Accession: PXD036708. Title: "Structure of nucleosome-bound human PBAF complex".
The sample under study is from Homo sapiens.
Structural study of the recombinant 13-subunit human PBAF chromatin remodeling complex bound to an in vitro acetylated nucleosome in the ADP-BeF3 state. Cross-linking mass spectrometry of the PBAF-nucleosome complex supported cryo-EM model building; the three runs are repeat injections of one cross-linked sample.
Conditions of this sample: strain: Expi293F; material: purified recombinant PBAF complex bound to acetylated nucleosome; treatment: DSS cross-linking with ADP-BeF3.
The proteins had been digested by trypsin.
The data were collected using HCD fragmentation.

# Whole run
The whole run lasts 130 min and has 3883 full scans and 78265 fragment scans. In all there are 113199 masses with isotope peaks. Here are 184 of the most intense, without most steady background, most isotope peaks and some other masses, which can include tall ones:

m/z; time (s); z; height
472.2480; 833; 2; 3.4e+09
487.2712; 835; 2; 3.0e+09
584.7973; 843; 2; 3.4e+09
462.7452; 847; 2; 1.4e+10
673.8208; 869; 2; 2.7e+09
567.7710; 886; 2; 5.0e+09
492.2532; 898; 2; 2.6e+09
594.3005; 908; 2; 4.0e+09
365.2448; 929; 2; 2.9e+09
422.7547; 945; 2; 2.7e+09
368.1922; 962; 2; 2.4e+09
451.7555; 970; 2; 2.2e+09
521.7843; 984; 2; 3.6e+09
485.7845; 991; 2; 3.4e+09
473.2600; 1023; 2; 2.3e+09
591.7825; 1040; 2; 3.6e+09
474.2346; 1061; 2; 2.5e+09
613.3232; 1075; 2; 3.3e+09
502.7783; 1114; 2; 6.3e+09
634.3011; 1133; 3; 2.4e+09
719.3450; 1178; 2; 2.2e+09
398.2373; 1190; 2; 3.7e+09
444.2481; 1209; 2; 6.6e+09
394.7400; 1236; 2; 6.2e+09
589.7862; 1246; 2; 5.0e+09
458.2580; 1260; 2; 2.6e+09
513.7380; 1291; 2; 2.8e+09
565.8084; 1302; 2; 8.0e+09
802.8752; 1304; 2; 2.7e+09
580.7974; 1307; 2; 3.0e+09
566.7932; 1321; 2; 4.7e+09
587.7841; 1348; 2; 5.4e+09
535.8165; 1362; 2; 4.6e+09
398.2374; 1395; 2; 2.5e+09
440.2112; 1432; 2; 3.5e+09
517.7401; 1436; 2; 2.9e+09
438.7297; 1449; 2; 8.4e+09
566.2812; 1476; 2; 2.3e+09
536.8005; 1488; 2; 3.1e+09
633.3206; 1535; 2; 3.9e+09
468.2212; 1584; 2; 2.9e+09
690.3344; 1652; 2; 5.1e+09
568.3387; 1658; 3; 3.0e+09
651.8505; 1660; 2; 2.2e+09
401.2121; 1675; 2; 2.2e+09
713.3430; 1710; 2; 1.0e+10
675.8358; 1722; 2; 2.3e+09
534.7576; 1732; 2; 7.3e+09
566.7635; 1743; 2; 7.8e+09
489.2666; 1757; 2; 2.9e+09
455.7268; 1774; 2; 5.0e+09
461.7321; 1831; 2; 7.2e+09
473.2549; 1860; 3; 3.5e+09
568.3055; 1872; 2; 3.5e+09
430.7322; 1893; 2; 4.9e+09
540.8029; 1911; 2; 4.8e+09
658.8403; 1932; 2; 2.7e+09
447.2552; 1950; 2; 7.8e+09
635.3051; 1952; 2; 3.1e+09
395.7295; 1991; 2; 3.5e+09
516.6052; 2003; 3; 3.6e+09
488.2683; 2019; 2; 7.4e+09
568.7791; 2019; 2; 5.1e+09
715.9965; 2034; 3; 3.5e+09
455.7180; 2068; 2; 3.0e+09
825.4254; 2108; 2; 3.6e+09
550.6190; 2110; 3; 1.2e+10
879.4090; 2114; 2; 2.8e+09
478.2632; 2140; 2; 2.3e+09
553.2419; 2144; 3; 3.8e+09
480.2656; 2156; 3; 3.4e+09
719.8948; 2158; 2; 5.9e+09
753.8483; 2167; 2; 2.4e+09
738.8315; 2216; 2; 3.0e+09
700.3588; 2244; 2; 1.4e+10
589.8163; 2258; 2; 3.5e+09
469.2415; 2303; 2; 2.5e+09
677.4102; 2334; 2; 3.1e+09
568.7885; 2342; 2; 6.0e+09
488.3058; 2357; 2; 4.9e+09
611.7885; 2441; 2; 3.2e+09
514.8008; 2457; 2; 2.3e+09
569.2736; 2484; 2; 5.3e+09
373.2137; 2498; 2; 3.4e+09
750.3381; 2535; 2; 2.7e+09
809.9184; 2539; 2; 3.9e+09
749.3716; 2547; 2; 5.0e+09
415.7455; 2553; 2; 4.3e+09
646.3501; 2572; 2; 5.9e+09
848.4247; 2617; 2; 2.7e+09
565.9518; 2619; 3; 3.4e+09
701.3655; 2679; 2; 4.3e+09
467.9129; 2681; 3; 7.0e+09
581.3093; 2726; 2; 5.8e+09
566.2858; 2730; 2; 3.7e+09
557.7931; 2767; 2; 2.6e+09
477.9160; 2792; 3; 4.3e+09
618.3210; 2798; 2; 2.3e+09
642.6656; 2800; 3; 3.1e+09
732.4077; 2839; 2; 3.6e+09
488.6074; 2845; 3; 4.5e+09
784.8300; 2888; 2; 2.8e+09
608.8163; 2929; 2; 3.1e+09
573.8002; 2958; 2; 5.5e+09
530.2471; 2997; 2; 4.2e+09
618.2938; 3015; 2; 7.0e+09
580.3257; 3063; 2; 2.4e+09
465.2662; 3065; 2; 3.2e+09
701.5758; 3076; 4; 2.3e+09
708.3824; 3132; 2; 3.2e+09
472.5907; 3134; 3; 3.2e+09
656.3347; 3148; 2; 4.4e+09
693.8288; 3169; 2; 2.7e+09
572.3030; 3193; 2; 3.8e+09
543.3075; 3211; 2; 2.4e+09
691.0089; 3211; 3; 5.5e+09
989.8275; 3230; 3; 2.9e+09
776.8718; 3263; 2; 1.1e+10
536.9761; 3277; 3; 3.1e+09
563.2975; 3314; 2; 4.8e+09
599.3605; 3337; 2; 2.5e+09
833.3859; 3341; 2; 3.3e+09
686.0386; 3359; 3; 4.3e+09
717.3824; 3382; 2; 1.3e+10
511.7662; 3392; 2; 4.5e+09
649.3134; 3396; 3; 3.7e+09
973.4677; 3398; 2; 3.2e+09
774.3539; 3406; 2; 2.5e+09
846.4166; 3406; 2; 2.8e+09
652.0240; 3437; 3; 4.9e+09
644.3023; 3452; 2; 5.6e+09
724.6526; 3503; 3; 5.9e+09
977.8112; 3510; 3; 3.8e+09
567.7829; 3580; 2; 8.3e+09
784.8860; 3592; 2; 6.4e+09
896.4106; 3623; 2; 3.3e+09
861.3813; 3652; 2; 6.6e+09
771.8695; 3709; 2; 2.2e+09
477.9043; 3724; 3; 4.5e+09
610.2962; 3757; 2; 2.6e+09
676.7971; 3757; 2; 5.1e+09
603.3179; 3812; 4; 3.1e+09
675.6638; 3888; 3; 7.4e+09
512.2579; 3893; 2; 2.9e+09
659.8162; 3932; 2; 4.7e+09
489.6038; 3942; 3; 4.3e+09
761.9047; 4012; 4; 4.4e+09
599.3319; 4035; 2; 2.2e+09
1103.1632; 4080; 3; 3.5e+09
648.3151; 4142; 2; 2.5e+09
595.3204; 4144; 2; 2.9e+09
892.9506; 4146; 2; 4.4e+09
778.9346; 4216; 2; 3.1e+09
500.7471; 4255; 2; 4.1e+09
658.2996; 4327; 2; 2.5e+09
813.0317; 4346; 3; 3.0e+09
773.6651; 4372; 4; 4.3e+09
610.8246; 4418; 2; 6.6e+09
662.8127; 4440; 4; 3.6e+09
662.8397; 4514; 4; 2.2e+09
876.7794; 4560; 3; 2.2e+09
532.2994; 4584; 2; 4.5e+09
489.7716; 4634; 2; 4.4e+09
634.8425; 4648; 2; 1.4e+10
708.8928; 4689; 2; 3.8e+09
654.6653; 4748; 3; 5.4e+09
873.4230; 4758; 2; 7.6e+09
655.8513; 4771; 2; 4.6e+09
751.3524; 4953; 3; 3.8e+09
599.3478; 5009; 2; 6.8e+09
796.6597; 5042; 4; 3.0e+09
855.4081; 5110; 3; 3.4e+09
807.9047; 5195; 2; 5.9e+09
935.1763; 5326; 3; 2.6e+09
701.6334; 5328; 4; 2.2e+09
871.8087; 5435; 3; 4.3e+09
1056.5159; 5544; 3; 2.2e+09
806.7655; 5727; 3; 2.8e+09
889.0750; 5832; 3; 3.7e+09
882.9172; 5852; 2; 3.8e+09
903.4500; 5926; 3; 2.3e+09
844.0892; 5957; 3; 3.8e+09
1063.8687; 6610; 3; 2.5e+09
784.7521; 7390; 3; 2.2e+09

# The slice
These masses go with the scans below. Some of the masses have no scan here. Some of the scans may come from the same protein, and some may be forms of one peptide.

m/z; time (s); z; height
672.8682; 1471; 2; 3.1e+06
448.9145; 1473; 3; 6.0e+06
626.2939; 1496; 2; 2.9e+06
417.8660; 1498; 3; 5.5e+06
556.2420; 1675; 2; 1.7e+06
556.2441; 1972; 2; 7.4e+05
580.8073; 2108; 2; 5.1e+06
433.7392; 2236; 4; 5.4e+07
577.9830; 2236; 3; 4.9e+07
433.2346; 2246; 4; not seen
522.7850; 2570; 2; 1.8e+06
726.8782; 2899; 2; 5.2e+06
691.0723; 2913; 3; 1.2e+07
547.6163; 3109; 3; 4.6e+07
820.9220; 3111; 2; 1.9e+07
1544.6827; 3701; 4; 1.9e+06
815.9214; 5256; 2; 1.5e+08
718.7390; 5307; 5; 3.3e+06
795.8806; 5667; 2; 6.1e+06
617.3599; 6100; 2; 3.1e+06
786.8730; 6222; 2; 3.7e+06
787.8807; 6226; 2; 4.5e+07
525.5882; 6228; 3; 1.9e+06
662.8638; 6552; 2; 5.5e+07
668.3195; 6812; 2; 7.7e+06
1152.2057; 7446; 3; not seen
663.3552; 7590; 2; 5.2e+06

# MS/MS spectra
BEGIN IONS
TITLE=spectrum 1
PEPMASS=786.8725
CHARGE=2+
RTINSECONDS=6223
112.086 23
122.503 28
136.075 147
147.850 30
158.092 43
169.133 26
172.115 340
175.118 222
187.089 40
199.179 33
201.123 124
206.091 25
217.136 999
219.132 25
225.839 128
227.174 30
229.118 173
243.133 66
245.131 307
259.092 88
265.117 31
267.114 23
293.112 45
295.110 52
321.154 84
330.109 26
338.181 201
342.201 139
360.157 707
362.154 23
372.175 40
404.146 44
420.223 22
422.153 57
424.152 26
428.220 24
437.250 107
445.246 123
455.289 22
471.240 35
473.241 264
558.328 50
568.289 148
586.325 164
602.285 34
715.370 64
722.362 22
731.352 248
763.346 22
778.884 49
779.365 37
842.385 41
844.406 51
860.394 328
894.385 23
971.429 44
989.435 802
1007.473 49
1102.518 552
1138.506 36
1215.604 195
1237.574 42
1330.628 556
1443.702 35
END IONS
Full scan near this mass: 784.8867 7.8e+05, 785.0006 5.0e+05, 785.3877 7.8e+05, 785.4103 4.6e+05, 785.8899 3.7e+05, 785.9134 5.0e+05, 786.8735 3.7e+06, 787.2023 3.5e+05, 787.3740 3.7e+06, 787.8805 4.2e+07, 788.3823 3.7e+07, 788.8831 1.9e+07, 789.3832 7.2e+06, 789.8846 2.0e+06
Proposed peptide: unknown

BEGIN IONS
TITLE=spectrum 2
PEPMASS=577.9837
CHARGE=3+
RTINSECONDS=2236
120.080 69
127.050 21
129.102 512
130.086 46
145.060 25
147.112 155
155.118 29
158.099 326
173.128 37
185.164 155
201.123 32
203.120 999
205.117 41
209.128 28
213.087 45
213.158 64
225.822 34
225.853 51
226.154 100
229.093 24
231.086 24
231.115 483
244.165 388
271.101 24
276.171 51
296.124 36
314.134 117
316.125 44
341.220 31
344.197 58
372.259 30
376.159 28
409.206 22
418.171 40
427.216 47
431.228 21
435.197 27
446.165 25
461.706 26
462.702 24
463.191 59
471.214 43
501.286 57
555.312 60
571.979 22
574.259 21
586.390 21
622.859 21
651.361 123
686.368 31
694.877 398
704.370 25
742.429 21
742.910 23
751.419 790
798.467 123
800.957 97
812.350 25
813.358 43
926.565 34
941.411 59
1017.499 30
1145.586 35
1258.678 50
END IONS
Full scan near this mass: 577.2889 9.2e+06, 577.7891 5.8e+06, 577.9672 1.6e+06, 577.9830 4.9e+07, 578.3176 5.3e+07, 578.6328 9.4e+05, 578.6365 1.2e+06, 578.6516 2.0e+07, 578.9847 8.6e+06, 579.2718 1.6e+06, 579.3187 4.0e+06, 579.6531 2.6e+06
Proposed peptide: MVISGGNFKPDTLKPK, 99%
Peak assignments: a2+ = 203.12, y14++ = 751.42, y1-H2O+ = 129.10, b2+ = 231.12, y13++ = 694.88, y2+ = 244.17, internal VI-CO = 185.16, y1+ = 147.11, y12++ = 651.36, y7+ = 798.47, internal PDT = 314.13, y2-H2O+ = 226.15, y15++ = 800.96, immonium F = 120.08, internal VI = 213.16, internal PDTLK = 555.31, b3+ = 344.20, y14+++ = 501.29, internal FK = 276.17, internal PDTL = 427.22, y1-NH3+ = 130.09, internal PD = 213.09, internal SGGN = 316.13, internal IS-CO = 173.13, internal PDT-H2O = 296.12, y8+ = 926.57, internal IS = 201.12, y13-NH3++ = 686.37, y3+ = 372.26, internal GGNF = 376.16, internal SG = 145.06, internal GGN = 229.09, y14-NH3++ = 742.91, precursor-H2O+++ = 571.98, b4+ = 431.23, internal SG-H2O = 127.05, y5+ = 586.39

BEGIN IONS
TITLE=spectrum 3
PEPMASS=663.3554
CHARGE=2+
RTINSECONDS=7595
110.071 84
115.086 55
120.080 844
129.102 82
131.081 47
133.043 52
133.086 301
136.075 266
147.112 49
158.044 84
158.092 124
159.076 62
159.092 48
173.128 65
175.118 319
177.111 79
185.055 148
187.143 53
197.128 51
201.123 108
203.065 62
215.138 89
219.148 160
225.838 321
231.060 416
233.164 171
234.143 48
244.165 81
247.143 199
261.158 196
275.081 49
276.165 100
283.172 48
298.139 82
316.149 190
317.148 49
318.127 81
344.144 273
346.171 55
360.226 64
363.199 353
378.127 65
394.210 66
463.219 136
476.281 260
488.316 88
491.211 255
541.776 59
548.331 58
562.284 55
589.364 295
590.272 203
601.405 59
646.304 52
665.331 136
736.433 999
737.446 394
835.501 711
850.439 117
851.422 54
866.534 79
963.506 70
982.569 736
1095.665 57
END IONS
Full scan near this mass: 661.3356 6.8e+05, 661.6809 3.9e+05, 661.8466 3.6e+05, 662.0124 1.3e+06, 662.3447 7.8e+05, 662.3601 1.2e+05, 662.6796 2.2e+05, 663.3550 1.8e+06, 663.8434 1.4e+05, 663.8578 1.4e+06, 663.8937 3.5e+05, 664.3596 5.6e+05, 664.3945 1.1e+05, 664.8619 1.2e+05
Proposed peptide: N(deam)DIFVFLLSTR, 98%
Peak assignments: y6+ = 736.43, immonium F = 120.08, y8+ = 982.57, y7+ = 835.50, b2+ = 231.06, y3+ = 363.20, y1+ = 175.12, y5+ = 589.36, b3+ = 344.14, y4+ = 476.28, b4+ = 491.21, internal FV = 247.14, internal IF = 261.16, a3+ = 316.15, internal IF-CO = 233.16, internal FV-CO = 219.15, a4+ = 463.22, y1-NH3+ = 158.09, b7+ = 850.44, internal LS = 201.12, y2+ = 276.17, internal FVF = 394.21, internal LS-CO = 173.13, internal IFV = 360.23, a2+ = 203.07, y9++ = 548.33, y3-NH3+ = 346.17

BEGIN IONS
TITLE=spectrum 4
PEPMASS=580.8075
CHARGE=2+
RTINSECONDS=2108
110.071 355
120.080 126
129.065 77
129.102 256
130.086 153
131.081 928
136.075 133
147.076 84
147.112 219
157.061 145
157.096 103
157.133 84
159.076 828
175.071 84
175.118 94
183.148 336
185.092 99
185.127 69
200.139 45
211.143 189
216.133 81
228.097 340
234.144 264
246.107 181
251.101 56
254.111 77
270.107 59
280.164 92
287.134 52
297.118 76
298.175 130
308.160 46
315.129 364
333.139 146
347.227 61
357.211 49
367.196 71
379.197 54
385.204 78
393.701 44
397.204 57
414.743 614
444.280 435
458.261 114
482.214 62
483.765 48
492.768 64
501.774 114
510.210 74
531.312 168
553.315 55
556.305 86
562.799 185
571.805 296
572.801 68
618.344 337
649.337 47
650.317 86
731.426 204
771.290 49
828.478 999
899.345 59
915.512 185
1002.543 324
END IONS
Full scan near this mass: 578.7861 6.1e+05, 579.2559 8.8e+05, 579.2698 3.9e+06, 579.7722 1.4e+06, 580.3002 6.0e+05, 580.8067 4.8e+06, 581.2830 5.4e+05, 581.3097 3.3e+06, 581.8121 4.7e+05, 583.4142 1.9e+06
Proposed peptide: SASSPLSSPLSK, 99%
Peak assignments: y8+ = 828.48, a2+ = 131.08, b2+ = 159.08, y8++ = 414.74, y4+ = 444.28, b4-H2O+ = 315.13, b3-H2O+ = 228.10, y6+ = 618.34, internal PL-CO = 183.15, y10+ = 1002.54, precursor-H2O++ = 571.81, y2+ = 234.14, y1-H2O+ = 129.10, y1+ = 147.11, y7+ = 731.43, internal PL = 211.14, y9+ = 915.51, b3+ = 246.11, y5+ = 531.31, y1-NH3+ = 130.09, b4+ = 333.14, internal SS-H2O = 157.06, internal SPL = 298.18, y10++ = 501.77, y9++ = 458.26, internal SP-CO = 157.10, internal SP = 185.09, internal SPL-H2O = 280.16, internal SS-CO = 147.08, internal SS = 175.07, y2-H2O+ = 216.13, internal SSPL = 385.20, y10-H2O++ = 492.77, y3+ = 347.23, y7-H2O++ = 357.21

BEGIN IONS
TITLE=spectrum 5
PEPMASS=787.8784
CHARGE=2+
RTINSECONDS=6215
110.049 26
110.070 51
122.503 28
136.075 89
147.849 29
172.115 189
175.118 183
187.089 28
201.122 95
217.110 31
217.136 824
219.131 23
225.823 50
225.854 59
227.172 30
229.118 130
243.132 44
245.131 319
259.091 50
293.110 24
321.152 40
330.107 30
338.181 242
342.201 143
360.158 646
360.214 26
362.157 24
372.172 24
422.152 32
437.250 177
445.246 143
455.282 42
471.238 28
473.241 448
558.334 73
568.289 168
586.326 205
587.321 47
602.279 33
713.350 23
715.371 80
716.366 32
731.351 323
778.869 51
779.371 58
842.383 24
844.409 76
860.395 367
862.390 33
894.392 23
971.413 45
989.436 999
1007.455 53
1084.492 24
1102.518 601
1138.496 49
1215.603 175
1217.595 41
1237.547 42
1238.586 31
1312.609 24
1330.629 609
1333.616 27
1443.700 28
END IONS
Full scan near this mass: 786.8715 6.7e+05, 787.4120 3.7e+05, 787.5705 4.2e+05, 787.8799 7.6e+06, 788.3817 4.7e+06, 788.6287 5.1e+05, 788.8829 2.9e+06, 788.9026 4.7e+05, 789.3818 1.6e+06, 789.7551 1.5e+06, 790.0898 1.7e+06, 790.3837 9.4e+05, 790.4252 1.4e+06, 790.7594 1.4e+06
Proposed peptide: MIDLLEEYMVYR, 99%
Peak assignments: y7+ = 989.44, a2+ = 217.14, b3+ = 360.16, y10+ = 1330.63, y8+ = 1102.52, b4+ = 473.24, y6+ = 860.40, y5+ = 731.35, b2+ = 245.13, y2+ = 338.18, b5+ = 586.33, y1+ = 175.12, y3+ = 437.25, y9+ = 1215.60, y4+ = 568.29, internal IDL = 342.20, a4+ = 445.25, internal ID = 229.12, internal ID-CO = 201.12, immonium Y = 136.08, b6+ = 715.37, b7+ = 844.41, a5+ = 558.33, precursor-NH3++ = 779.37, precursor-H2O++ = 778.87, internal EE = 259.09, internal LE = 243.13, internal IDLL = 455.28, y2-NH3+ = 321.15, internal EEY = 422.15, y10-H2O+ = 1312.61, y6-H2O+ = 842.38, internal EY = 293.11, internal LEE = 372.17, y11-H2O++ = 713.35

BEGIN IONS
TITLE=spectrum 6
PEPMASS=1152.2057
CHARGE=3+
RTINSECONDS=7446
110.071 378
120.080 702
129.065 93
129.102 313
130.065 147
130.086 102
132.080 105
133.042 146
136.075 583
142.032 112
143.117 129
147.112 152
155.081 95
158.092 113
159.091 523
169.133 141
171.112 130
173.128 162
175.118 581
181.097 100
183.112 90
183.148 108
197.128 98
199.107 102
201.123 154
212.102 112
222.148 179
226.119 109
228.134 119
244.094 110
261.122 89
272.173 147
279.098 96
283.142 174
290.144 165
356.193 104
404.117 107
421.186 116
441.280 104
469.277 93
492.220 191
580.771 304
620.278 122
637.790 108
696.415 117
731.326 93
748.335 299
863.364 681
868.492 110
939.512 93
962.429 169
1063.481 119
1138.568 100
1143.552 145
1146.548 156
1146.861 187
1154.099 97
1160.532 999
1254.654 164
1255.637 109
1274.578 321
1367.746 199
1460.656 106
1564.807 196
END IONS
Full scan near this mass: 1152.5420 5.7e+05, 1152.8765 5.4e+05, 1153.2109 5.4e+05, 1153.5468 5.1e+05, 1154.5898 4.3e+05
Proposed peptide: AGGLGINLTAADTVIFYDSDWNPTVDQQAMDR, 99%
Peak assignments: y10+ = 1160.53, immonium F = 120.08, y7+ = 863.36, immonium Y = 136.08, y1+ = 175.12, immonium W = 159.09, y11+ = 1274.58, y10++ = 580.77, y6+ = 748.34, b15+ = 1367.75, y4+ = 492.22, y8+ = 962.43, y2+ = 290.14, b14+ = 1254.65, internal TV-CO = 173.13, precursor-NH3+++ = 1146.55, internal TV = 201.12, internal GL = 171.11, internal GL-CO = 143.12, y5+ = 620.28, internal IN = 228.13, y9+ = 1063.48, y3+ = 421.19, a3+ = 158.09, internal NP = 212.10, internal DQ = 244.09, b10+ = 868.49, y11++ = 637.79, y12+ = 1460.66, a6+ = 441.28, b5+ = 356.19, internal PT = 199.11, internal PT-H2O = 181.10, b13-NH3+ = 1138.57, internal YD = 279.10, b2+ = 129.07, b6+ = 469.28, b11+ = 939.51, internal TV-H2O = 183.11

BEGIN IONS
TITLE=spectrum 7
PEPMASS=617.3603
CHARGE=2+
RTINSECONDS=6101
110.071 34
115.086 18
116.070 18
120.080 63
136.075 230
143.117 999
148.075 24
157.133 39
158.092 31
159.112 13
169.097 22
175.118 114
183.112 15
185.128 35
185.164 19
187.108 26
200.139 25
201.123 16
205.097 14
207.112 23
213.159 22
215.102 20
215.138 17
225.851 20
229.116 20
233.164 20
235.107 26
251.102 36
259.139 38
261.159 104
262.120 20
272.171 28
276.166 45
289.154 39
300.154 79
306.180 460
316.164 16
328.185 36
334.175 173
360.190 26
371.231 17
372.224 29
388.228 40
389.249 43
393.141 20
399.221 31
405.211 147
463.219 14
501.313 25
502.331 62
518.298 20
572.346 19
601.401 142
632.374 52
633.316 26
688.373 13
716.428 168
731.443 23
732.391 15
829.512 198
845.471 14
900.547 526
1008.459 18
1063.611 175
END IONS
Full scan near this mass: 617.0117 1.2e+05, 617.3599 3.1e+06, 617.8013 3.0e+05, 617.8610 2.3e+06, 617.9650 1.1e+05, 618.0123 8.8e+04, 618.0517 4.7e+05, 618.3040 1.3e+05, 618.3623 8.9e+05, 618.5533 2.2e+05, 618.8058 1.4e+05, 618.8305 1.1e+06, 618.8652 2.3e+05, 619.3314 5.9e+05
Proposed peptide: (cam)-LYALDVLLTR, 85%; else anything else, 15%
Peak assignments: a1+ = 143.12, y8+ = 900.55, a2+ = 306.18, immonium Y = 136.08, y7+ = 829.51, y9+ = 1063.61, b2+ = 334.18, y6+ = 716.43, b3+ = 405.21, y5+ = 601.40, y1+ = 175.12, internal ALD = 300.15, y4+ = 502.33, y2+ = 276.17, y3+ = 389.25, internal AL-CO = 157.13, y2-NH3+ = 259.14, internal LDV = 328.19, internal AL = 185.13, y1-NH3+ = 158.09, internal ALDV = 399.22, y3-NH3+ = 372.22, internal YA = 235.11, internal DV-CO = 187.11, b5+ = 633.32, internal YA-CO = 207.11, internal VL = 213.16, internal LD = 229.12, internal DV = 215.10, b4+ = 518.30, internal VL-CO = 185.16, internal LT = 215.14, b2-H2O+ = 316.16, internal LD-CO = 201.12, b6+ = 732.39, b7+ = 845.47, internal YALD = 463.22

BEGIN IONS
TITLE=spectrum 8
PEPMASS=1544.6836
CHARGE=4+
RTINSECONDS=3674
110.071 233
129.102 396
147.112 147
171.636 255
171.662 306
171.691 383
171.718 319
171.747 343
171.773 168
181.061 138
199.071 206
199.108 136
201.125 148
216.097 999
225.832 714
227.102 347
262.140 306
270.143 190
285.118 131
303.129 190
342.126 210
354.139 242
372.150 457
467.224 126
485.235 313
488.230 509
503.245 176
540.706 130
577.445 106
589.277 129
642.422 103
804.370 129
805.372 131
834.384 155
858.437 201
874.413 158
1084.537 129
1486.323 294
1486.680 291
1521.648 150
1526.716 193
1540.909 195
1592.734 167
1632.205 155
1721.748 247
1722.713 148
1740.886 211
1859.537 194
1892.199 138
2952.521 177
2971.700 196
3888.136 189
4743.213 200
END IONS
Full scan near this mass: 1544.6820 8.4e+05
Proposed peptide: no reliable match

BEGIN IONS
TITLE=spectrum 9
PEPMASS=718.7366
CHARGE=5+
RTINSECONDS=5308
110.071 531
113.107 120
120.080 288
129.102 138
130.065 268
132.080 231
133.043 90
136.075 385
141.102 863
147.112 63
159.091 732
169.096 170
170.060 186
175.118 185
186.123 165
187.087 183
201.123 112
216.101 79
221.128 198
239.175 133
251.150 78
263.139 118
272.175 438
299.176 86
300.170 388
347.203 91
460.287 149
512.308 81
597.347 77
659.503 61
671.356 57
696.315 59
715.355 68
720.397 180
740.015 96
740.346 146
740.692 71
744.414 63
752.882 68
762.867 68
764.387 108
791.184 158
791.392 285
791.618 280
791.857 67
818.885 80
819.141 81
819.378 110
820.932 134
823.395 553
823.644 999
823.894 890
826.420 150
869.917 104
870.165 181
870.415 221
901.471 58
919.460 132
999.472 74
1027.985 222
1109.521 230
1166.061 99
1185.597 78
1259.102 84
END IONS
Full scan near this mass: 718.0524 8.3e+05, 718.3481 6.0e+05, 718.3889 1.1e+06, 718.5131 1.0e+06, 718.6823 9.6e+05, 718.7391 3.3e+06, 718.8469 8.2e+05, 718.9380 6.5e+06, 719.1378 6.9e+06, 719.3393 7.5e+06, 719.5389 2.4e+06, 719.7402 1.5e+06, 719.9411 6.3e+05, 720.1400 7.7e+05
Proposed peptide: not identified

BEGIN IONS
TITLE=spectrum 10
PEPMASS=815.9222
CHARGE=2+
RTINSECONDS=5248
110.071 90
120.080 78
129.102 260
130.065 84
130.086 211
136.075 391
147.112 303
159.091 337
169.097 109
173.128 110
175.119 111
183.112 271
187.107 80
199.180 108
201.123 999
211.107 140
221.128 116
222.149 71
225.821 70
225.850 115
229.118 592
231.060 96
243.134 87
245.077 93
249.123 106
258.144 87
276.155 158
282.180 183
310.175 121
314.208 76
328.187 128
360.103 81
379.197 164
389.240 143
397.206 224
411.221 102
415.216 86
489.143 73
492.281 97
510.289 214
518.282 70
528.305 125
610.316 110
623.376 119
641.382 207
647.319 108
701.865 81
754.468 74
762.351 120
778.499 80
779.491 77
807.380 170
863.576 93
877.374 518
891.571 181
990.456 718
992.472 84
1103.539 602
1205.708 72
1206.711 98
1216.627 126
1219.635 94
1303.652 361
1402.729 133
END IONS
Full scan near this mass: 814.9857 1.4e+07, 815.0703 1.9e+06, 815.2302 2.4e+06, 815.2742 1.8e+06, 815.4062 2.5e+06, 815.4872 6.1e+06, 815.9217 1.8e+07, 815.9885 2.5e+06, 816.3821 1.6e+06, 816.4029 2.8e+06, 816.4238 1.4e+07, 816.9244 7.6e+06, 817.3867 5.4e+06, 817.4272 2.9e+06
Proposed peptide: EVVSLLLDDEELEK, 99%
Peak assignments: a2+ = 201.12, y8+ = 990.46, y9+ = 1103.54, b2+ = 229.12, y7+ = 877.37, y11+ = 1303.65, y1+ = 147.11, y1-H2O+ = 129.10, b4-H2O+ = 397.21, b5-H2O+ = 510.29, y1-NH3+ = 130.09, b6+ = 641.38, y2+ = 276.16, y3+ = 389.24, b2-H2O+ = 211.11, y12+ = 1402.73, b3+ = 328.19, y10+ = 1216.63, b5+ = 528.31, b3-H2O+ = 310.18, y6+ = 762.35, b6-H2O+ = 623.38, internal VS-H2O = 169.10, y5+ = 647.32, internal DD = 231.06, internal DE = 245.08, y2-H2O+ = 258.14, internal EL = 243.13, b4+ = 415.22, y12++ = 701.87, internal DDE = 360.10, internal VS = 187.11, internal SLL = 314.21, b7+ = 754.47, internal DDEE = 489.14, y4+ = 518.28

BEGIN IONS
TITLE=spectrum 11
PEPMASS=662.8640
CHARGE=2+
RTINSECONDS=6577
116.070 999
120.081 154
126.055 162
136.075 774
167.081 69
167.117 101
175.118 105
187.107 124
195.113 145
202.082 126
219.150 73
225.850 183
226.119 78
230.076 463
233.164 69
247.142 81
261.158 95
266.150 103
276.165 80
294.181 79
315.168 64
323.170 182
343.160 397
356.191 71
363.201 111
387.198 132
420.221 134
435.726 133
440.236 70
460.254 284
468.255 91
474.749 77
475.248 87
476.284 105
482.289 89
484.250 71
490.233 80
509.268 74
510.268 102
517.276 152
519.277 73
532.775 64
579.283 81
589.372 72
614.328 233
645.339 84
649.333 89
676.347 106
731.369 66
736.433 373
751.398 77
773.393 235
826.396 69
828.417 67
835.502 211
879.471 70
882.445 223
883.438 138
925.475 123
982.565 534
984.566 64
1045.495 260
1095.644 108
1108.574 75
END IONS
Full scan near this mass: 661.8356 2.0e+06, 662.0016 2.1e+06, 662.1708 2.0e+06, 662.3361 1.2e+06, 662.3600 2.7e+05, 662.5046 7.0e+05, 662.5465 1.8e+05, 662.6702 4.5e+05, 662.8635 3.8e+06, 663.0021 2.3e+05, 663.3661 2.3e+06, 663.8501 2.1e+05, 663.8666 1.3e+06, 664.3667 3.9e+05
Compared with scan 3, the neutral mass is about 0.98 Da lighter. The peaks in common include that scan's y1+, y2+, y3+, y4+, y5+, y6+, y7+ and y8+. Shifted by that mass: scan 3's b2+ to 230.08, b3+ to 343.16, b4+ to 490.23.
Proposed peptide: NDIFVFLLSTR, 99%
Peak assignments: y8+ = 982.57, b2+ = 230.08, b3+ = 343.16, y6+ = 736.43, y7+ = 835.50, immonium F = 120.08, a2+ = 202.08, y3+ = 363.20, y9+ = 1095.64, y1+ = 175.12, y4+ = 476.28, b4+ = 490.23, y2+ = 276.17, y5+ = 589.37, a3+ = 315.17

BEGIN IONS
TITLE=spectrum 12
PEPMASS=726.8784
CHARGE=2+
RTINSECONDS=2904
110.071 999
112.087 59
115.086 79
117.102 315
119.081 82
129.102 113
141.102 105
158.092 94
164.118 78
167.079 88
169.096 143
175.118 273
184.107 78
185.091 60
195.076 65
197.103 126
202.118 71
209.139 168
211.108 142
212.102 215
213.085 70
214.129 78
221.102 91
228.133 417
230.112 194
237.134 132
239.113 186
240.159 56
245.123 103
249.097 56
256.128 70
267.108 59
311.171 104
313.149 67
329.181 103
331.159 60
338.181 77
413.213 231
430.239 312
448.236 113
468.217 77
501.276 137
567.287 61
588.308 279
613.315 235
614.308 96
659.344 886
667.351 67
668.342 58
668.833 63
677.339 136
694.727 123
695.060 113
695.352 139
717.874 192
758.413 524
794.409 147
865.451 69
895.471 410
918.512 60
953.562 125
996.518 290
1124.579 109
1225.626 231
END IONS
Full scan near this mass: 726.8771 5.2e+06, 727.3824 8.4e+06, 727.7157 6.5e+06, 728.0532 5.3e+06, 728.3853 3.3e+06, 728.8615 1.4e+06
Proposed peptide: no reliable match

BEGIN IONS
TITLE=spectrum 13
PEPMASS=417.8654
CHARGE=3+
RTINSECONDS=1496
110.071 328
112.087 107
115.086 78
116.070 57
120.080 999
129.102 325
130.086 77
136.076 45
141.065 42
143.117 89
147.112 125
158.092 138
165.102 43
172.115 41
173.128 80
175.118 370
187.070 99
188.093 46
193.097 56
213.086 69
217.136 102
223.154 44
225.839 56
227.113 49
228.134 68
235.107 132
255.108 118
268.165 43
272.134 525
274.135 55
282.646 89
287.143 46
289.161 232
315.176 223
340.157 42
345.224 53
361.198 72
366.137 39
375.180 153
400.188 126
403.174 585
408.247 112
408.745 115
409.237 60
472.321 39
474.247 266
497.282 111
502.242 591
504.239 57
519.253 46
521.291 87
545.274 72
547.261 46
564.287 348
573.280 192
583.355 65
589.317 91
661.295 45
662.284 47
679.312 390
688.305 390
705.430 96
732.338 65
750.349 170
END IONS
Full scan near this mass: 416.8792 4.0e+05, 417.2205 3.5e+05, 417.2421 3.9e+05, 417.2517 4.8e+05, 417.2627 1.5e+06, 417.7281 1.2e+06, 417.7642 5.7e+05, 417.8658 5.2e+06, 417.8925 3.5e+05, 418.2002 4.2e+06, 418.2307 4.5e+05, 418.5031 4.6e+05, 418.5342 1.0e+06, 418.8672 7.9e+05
Proposed peptide: RDMVADFQNR, 99%
Peak assignments: immonium F = 120.08, b4+ = 502.24, b3+ = 403.17, b2+ = 272.13, y5+ = 679.31, b6+ = 688.31, y1+ = 175.12, y4+ = 564.29, a4+ = 474.25, y2+ = 289.16, b5+ = 573.28, y6+ = 750.35, a3+ = 375.18, y1-NH3+ = 158.09, y3-NH3+ = 400.19, b2-NH3+ = 255.11, immonium R-NH3 = 112.09, internal AD = 187.07, y4++ = 282.65, y6-H2O+ = 732.34, y4-NH3++ = 274.14, y5-NH3+ = 662.28, y4-NH3+ = 547.26, b5++ = 287.14, y5++ = 340.16

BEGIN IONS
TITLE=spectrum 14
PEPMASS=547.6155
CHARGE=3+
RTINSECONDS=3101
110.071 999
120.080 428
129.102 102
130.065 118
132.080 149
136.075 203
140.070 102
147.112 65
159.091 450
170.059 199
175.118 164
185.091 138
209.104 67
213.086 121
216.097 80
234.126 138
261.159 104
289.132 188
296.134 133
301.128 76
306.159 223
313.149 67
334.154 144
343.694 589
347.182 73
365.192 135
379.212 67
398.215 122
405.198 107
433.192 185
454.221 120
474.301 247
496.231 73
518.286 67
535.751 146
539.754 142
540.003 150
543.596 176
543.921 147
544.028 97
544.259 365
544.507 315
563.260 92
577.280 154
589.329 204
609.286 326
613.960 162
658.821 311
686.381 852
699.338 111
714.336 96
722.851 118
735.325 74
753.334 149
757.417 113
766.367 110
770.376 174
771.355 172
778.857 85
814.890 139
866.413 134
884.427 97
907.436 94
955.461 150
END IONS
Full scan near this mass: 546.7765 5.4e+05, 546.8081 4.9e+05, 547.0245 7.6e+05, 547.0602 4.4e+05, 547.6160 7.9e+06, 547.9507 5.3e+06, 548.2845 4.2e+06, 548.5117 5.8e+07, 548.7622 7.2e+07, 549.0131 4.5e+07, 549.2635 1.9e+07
Proposed peptide: NLHMTSSLAPDSLVR, 99%
Peak assignments: immonium H = 110.07, y6+ = 686.38, y6++ = 343.69, y4+ = 474.30, y5+ = 589.33, y1+ = 175.12, b9+ = 955.46, b7-H2O+ = 753.33, b3+ = 365.19, b8-H2O+ = 866.41, y7+ = 757.42, b8+ = 884.43, b3-H2O+ = 347.18, b4+ = 496.23, y7++ = 379.21

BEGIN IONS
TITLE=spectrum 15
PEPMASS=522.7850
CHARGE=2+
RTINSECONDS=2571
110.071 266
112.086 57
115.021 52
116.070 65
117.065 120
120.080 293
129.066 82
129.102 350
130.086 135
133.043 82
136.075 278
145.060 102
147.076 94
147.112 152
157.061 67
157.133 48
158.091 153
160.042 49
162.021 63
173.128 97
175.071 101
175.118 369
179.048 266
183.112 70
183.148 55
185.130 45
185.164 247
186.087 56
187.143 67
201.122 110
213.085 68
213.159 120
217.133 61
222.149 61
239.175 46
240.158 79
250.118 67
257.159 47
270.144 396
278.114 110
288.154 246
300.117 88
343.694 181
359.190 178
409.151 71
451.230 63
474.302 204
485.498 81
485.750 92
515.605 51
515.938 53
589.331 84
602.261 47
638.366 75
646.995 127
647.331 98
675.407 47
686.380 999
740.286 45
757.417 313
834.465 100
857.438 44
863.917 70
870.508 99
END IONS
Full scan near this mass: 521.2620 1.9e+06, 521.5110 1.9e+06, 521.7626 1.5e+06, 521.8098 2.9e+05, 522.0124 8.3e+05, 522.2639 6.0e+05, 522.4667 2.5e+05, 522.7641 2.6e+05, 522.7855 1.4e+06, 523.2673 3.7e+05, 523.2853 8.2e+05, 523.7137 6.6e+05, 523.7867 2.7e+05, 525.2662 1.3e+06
Relative to scan 14, this peptide measures about 596.27 Da lighter. Recurring here: that scan's y1+, y4+, y5+, y6+, y6++ and y7+. Shifted by that mass: scan 14's b8+ to 288.15 (b3+ here), b9+ to 359.19 (b4+ here).
Proposed peptide: SSLAPDSLVR, 99%
Peak assignments: y6+ = 686.38, b3-H2O+ = 270.14, y1+ = 175.12, y7+ = 757.42, internal LV-CO = 185.16, b3+ = 288.15, y4+ = 474.30, y6++ = 343.69, b4+ = 359.19, y1-NH3+ = 158.09, internal LV = 213.16, internal SL = 201.12, b2+ = 175.07, y8+ = 870.51, internal SL-CO = 173.13, a2+ = 147.08, internal PDS = 300.12, y5+ = 589.33, internal SL-H2O = 183.11, internal PD = 213.09, b2-H2O+ = 157.06, immonium R-NH3 = 112.09, internal LA-CO = 157.13, y2-NH3+ = 257.16, internal LA = 185.13

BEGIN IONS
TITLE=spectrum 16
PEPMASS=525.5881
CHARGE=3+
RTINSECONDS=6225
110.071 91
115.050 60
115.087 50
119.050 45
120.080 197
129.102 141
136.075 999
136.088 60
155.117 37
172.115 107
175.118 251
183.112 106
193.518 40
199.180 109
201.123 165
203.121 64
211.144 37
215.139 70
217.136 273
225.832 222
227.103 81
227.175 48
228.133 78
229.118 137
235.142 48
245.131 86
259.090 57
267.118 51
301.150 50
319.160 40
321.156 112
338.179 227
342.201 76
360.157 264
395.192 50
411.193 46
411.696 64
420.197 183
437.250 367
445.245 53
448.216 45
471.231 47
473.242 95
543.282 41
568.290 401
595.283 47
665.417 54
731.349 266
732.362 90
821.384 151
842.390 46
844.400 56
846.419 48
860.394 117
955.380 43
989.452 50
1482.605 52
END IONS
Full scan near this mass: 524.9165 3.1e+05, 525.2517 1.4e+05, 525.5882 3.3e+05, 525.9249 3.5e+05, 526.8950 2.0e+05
Same neutral mass as scan 5, in a different charge state and at about the same time. Shared peaks include that scan's b4+, b7+, y1+, y2+, y3+, y4+, y5+ and y6+.
Proposed peptide: MIDLLEEYMVYR, 99%
Peak assignments: immonium Y = 136.08, y4+ = 568.29, y3+ = 437.25, a2+ = 217.14, y5+ = 731.35, b3+ = 360.16, y1+ = 175.12, y2+ = 338.18, internal ID-CO = 201.12, internal ID = 229.12, y6+ = 860.39, y2-NH3+ = 321.16, internal LL-CO = 199.18, b4+ = 473.24, b2+ = 245.13, internal IDL = 342.20, internal EE = 259.09, b7+ = 844.40, a4+ = 445.25, internal LL = 227.18, y6-H2O+ = 842.39

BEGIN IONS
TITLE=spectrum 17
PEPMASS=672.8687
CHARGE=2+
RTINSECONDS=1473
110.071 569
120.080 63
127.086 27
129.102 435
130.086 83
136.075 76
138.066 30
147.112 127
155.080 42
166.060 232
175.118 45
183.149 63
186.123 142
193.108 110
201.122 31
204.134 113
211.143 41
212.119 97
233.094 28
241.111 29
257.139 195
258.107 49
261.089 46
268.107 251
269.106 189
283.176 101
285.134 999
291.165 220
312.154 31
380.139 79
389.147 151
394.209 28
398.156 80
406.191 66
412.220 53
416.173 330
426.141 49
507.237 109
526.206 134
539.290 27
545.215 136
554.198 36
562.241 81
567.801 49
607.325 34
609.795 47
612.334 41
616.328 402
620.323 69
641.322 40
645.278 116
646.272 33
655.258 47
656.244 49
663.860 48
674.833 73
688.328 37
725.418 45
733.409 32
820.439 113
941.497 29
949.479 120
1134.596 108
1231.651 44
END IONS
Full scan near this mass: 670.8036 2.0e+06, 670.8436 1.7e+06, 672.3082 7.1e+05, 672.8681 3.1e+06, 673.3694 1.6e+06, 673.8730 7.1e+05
Proposed peptide: IPGKESLITDSGK, 99%
Peak assignments: y1-H2O+ = 129.10, y12++ = 616.33, y3+ = 291.17, y2-H2O+ = 186.12, y1+ = 147.11, y9+ = 949.48, y8+ = 820.44, y2+ = 204.13, y5+ = 507.24, y11+ = 1134.60, internal PGK = 283.18, y1-NH3+ = 130.09, y6+ = 620.32, y4+ = 406.19, a2+ = 183.15, internal PGKE = 412.22, y11++ = 567.80, precursor-H2O++ = 663.86, b7+ = 725.42, y12+ = 1231.65, b6+ = 612.33, b2+ = 211.14, y12-H2O++ = 607.33, y7+ = 733.41, y10++ = 539.29

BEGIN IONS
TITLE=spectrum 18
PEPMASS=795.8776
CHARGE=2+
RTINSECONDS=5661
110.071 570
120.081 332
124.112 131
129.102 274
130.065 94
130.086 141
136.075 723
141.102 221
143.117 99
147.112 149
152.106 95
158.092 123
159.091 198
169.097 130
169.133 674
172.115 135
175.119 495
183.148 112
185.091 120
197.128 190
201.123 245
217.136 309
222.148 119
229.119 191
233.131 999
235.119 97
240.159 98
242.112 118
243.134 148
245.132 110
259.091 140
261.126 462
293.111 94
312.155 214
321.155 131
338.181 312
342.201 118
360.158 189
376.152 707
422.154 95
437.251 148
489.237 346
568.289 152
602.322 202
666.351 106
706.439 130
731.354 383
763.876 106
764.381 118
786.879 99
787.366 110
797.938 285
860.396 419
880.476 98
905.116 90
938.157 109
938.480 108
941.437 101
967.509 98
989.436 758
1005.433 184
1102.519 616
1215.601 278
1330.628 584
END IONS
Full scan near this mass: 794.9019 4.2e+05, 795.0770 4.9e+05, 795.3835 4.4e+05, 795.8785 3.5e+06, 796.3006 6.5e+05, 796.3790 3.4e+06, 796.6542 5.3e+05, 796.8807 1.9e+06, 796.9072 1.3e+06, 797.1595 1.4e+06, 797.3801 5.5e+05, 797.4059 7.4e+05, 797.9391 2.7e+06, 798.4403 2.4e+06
Compared with scan 16, this peptide measures about 16.00 Da heavier. Shared peaks include that scan's y1+, y2+, y3+ and y4+. Shifted by that mass: that scan's b2+ to 261.13, b3+ to 376.15, b4+ to 489.24, b7+ to 860.40.
Proposed peptide: M(ox)IDLLEEYMVYR, 99%
Peak assignments: a2+ = 233.13, y7+ = 989.44, immonium Y = 136.08, b3+ = 376.15, y8+ = 1102.52, y10+ = 1330.63, y1+ = 175.12, b2+ = 261.13, b7+ = 860.40, b6+ = 731.35, b4+ = 489.24, y2+ = 338.18, y9+ = 1215.60, internal ID-CO = 201.12, b3-CH4SO+ = 312.16, b5+ = 602.32, internal ID = 229.12, b2-CH4SO+ = 197.13, y4+ = 568.29, internal LE = 243.13, y3+ = 437.25, internal EE = 259.09, y2-NH3+ = 321.16, y1-NH3+ = 158.09, internal IDL = 342.20, precursor-CH4SO++ isotope = 764.38, precursor-NH3++ = 787.37, precursor-CH4SO++ = 763.88, precursor-H2O++ = 786.88, internal EEY = 422.15, internal EY = 293.11

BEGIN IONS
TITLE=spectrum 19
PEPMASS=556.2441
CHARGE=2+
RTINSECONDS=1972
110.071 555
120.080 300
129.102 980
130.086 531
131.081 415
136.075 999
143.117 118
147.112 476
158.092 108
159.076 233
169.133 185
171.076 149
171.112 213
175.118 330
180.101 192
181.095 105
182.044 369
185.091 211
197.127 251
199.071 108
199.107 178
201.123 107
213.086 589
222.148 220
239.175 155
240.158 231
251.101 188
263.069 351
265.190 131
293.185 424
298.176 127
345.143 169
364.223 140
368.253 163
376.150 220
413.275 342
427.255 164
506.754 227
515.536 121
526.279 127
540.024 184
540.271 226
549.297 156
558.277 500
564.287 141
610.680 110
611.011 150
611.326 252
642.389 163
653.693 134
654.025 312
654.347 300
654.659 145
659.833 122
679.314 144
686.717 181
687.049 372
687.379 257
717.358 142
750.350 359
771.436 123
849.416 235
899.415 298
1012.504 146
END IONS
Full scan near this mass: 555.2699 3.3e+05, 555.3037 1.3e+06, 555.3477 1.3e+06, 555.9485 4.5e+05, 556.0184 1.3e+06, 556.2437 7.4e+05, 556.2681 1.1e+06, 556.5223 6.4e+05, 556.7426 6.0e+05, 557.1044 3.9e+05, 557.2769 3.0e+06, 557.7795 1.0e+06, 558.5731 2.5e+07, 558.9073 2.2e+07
Compared with scan 13, the neutral mass is about 140.10 Da lighter. Shared peaks include that scan's y1+, y4+, y5+ and y6+. Moved by the same mass: scan 13's b3+ to 263.07 (b2+ here).
Proposed peptide: DM(ox)VADFQNR, 90%
Peak assignments: y6+ = 750.35, b2+ = 263.07, y1+ = 175.12, immonium F = 120.08, y7+ = 849.42, y5+ = 679.31, y4+ = 564.29, b2-CH4SO+ = 199.07, y1-NH3+ = 158.09

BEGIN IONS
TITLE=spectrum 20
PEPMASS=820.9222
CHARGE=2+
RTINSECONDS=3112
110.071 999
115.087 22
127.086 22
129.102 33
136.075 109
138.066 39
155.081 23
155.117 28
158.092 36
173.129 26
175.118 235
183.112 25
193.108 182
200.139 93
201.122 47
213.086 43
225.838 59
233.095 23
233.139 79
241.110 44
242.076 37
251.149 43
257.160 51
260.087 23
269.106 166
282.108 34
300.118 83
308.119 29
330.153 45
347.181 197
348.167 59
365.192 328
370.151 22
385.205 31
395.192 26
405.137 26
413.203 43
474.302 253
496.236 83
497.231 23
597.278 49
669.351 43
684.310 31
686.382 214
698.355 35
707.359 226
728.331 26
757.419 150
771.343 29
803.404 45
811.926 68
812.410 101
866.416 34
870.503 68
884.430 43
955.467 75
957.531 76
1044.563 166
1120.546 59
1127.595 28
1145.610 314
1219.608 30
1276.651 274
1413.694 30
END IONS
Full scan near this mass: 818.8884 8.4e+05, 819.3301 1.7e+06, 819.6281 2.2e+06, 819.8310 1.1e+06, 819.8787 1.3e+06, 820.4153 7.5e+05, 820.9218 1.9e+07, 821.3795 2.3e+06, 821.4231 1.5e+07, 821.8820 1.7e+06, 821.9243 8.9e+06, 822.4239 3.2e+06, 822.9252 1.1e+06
The same neutral mass as scan 14, in a different charge state and at about the same time. Shared peaks include scan 14's b3+, b4+, b8+, b9+, y1+, y4+, y6+ and y7+.
Proposed peptide: NLHMTSSLAPDSLVR, 99%
Peak assignments: immonium H = 110.07, b3+ = 365.19, y11+ = 1145.61, y12+ = 1276.65, y4+ = 474.30, y1+ = 175.12, y13++ = 707.36, y6+ = 686.38, b3-H2O+ = 347.18, y10+ = 1044.56, internal HM = 269.11, y7+ = 757.42, precursor-NH3++ = 812.41, a2+ = 200.14, internal PDS = 300.12, b4+ = 496.24, y9+ = 957.53, b9+ = 955.47, y8+ = 870.50, precursor-H2O++ = 811.93, b3-NH3+ = 348.17, y2-NH3+ = 257.16, b5+ = 597.28, internal SL = 201.12, internal HM-CO = 241.11, internal PD = 213.09, y6-NH3+ = 669.35, b8+ = 884.43, internal LH = 251.15, internal PDSL = 413.20, y1-NH3+ = 158.09, y13-H2O++ = 698.36, internal PDS-H2O = 282.11, b8-H2O+ = 866.42, b6+ = 684.31, b7+ = 771.34, y11-H2O+ = 1127.60, internal SL-CO = 173.13, internal SL-H2O = 183.11, internal MT = 233.10, internal HMT = 370.15

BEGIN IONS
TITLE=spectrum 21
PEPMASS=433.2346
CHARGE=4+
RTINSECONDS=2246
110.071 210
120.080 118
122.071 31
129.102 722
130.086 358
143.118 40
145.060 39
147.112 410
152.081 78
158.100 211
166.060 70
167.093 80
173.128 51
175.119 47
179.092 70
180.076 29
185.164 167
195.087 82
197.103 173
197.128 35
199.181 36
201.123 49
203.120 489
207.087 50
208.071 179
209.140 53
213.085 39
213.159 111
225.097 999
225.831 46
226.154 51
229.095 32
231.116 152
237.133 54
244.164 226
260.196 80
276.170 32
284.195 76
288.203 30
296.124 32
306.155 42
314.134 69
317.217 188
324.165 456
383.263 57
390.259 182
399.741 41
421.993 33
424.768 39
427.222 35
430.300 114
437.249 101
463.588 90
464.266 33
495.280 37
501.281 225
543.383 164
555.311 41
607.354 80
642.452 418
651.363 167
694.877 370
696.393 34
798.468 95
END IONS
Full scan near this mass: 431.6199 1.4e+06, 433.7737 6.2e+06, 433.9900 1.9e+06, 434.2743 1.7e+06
Proposed peptide: no reliable match

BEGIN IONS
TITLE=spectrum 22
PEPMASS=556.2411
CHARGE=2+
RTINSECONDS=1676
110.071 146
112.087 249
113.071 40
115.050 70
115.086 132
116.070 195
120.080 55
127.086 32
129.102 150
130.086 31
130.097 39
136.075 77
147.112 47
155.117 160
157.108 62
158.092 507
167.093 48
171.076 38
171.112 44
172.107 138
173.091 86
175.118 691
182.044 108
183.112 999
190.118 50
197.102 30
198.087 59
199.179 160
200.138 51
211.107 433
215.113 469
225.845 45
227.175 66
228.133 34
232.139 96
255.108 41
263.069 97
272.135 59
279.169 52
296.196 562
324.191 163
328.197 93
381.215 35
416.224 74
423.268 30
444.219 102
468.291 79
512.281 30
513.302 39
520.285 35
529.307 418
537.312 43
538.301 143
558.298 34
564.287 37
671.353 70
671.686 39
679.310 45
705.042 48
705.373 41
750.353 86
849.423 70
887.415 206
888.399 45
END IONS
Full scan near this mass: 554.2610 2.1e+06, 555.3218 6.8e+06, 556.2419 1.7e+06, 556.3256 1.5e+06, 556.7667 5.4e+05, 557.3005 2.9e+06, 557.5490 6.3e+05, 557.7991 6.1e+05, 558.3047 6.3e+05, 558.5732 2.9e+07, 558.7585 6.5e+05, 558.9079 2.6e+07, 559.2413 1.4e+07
Same precursor as scan 19, but 5 min earlier. The peaks in common include that scan's b2+, y1+, y4+, y5+, y6+ and y7+.
Proposed peptide: DM(ox)VADFQNR, 98%
Peak assignments: y1+ = 175.12, y1-NH3+ = 158.09, immonium R-NH3 = 112.09, b2+ = 263.07, y6+ = 750.35, y7+ = 849.42, y1-H2O+ = 157.11, y2-NH3+ = 272.14, immonium F = 120.08, y5+ = 679.31, y4+ = 564.29

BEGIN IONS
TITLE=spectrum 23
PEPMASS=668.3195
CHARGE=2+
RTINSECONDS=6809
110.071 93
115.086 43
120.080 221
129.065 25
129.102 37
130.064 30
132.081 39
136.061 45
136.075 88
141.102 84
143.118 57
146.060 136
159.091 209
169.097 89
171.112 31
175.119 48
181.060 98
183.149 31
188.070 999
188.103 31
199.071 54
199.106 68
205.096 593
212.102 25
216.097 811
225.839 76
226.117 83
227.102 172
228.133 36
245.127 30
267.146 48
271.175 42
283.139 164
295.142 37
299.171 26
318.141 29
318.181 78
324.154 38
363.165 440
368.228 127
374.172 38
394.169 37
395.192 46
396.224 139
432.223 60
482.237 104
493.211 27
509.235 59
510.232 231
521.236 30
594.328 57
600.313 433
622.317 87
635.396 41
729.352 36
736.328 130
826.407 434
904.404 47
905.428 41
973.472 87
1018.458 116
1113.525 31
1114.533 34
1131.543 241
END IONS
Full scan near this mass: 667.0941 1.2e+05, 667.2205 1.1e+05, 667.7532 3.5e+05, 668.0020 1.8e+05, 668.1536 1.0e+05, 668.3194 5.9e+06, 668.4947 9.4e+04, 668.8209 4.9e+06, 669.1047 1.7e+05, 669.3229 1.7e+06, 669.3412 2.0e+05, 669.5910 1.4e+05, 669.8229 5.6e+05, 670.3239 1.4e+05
Proposed peptide: SQFFPEPAGGLW, 99%
Peak assignments: b2+ = 216.10, y1+ = 205.10, b3+ = 363.17, y8+ = 826.41, y6+ = 600.31, b11+ = 1131.54, b4+ = 510.23, immonium F = 120.08, immonium W = 159.09, internal PE = 227.10, internal PAGG = 283.14, internal PAGGL = 396.22, b6+ = 736.33, b10+ = 1018.46, a4+ = 482.24, internal PA = 169.10, y9+ = 973.47, internal PA-CO = 141.10, internal PAG = 226.12, y2+ = 318.18, internal PE-CO = 199.11, y4+ = 432.22, internal PEPAGG = 509.24, internal GL-CO = 143.12, b2-NH3+ = 199.07, internal FF-CO = 267.15, internal PEPA = 395.19, internal FPE = 374.17, internal PEP = 324.15, internal FF = 295.14, y7+ = 729.35, internal GGL = 228.13, b11-H2O+ isotope = 1114.53, a2+ = 188.10, internal GL = 171.11, b11-H2O+ = 1113.53, internal FFPE = 521.24, internal FP = 245.13, b4-NH3+ = 493.21, internal AGGL = 299.17, internal AG = 129.07

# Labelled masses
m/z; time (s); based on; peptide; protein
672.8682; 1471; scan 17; IPGKESLITDSGK; INO80
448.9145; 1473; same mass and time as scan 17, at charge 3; IPGKESLITDSGK; INO80
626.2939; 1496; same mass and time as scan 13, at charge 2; RDMVADFQNR; INO80
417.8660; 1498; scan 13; RDMVADFQNR; INO80
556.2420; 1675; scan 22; DM(ox)VADFQNR; INO80
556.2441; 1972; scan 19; DM(ox)VADFQNR; INO80
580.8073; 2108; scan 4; SASSPLSSPLSK; INO80
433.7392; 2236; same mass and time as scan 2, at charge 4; MVISGGNFKPDTLKPK; INO80
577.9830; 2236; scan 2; MVISGGNFKPDTLKPK; INO80
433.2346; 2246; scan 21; unknown; -
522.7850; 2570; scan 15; SSLAPDSLVR; INO80
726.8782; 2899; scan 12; unknown; -
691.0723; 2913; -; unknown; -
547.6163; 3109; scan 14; NLHMTSSLAPDSLVR; INO80
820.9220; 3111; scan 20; NLHMTSSLAPDSLVR; INO80
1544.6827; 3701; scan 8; unknown; -
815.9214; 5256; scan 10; EVVSLLLDDEELEK; INO80
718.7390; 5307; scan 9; unknown; -
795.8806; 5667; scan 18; M(ox)IDLLEEYMVYR; INO80
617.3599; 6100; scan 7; (cam)-LYALDVLLTR; INO80
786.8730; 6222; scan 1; unknown; -
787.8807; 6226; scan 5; MIDLLEEYMVYR; INO80
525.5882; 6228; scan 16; MIDLLEEYMVYR; INO80
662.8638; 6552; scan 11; NDIFVFLLSTR; INO80
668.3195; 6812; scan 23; SQFFPEPAGGLW; INO80
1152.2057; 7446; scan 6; AGGLGINLTAADTVIFYDSDWNPTVDQQAMDR; INO80
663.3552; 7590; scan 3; N(deam)DIFVFLLSTR; INO80

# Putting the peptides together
- Scans 2, 3, 4, 5, 6, 7, 10, 11, 13, 14, 15, 16, 17, 18, 19, 20, 22 and 23: 13 peptides of Chromatin-remodeling ATPase INO80 (INO80, Q9ULG1). These scans cover residues 1066-1077, 1090-1112, 1129-1140, 1157-1209, 1247-1276, 1509-1520 and 1530-1544 of its 1556 residues.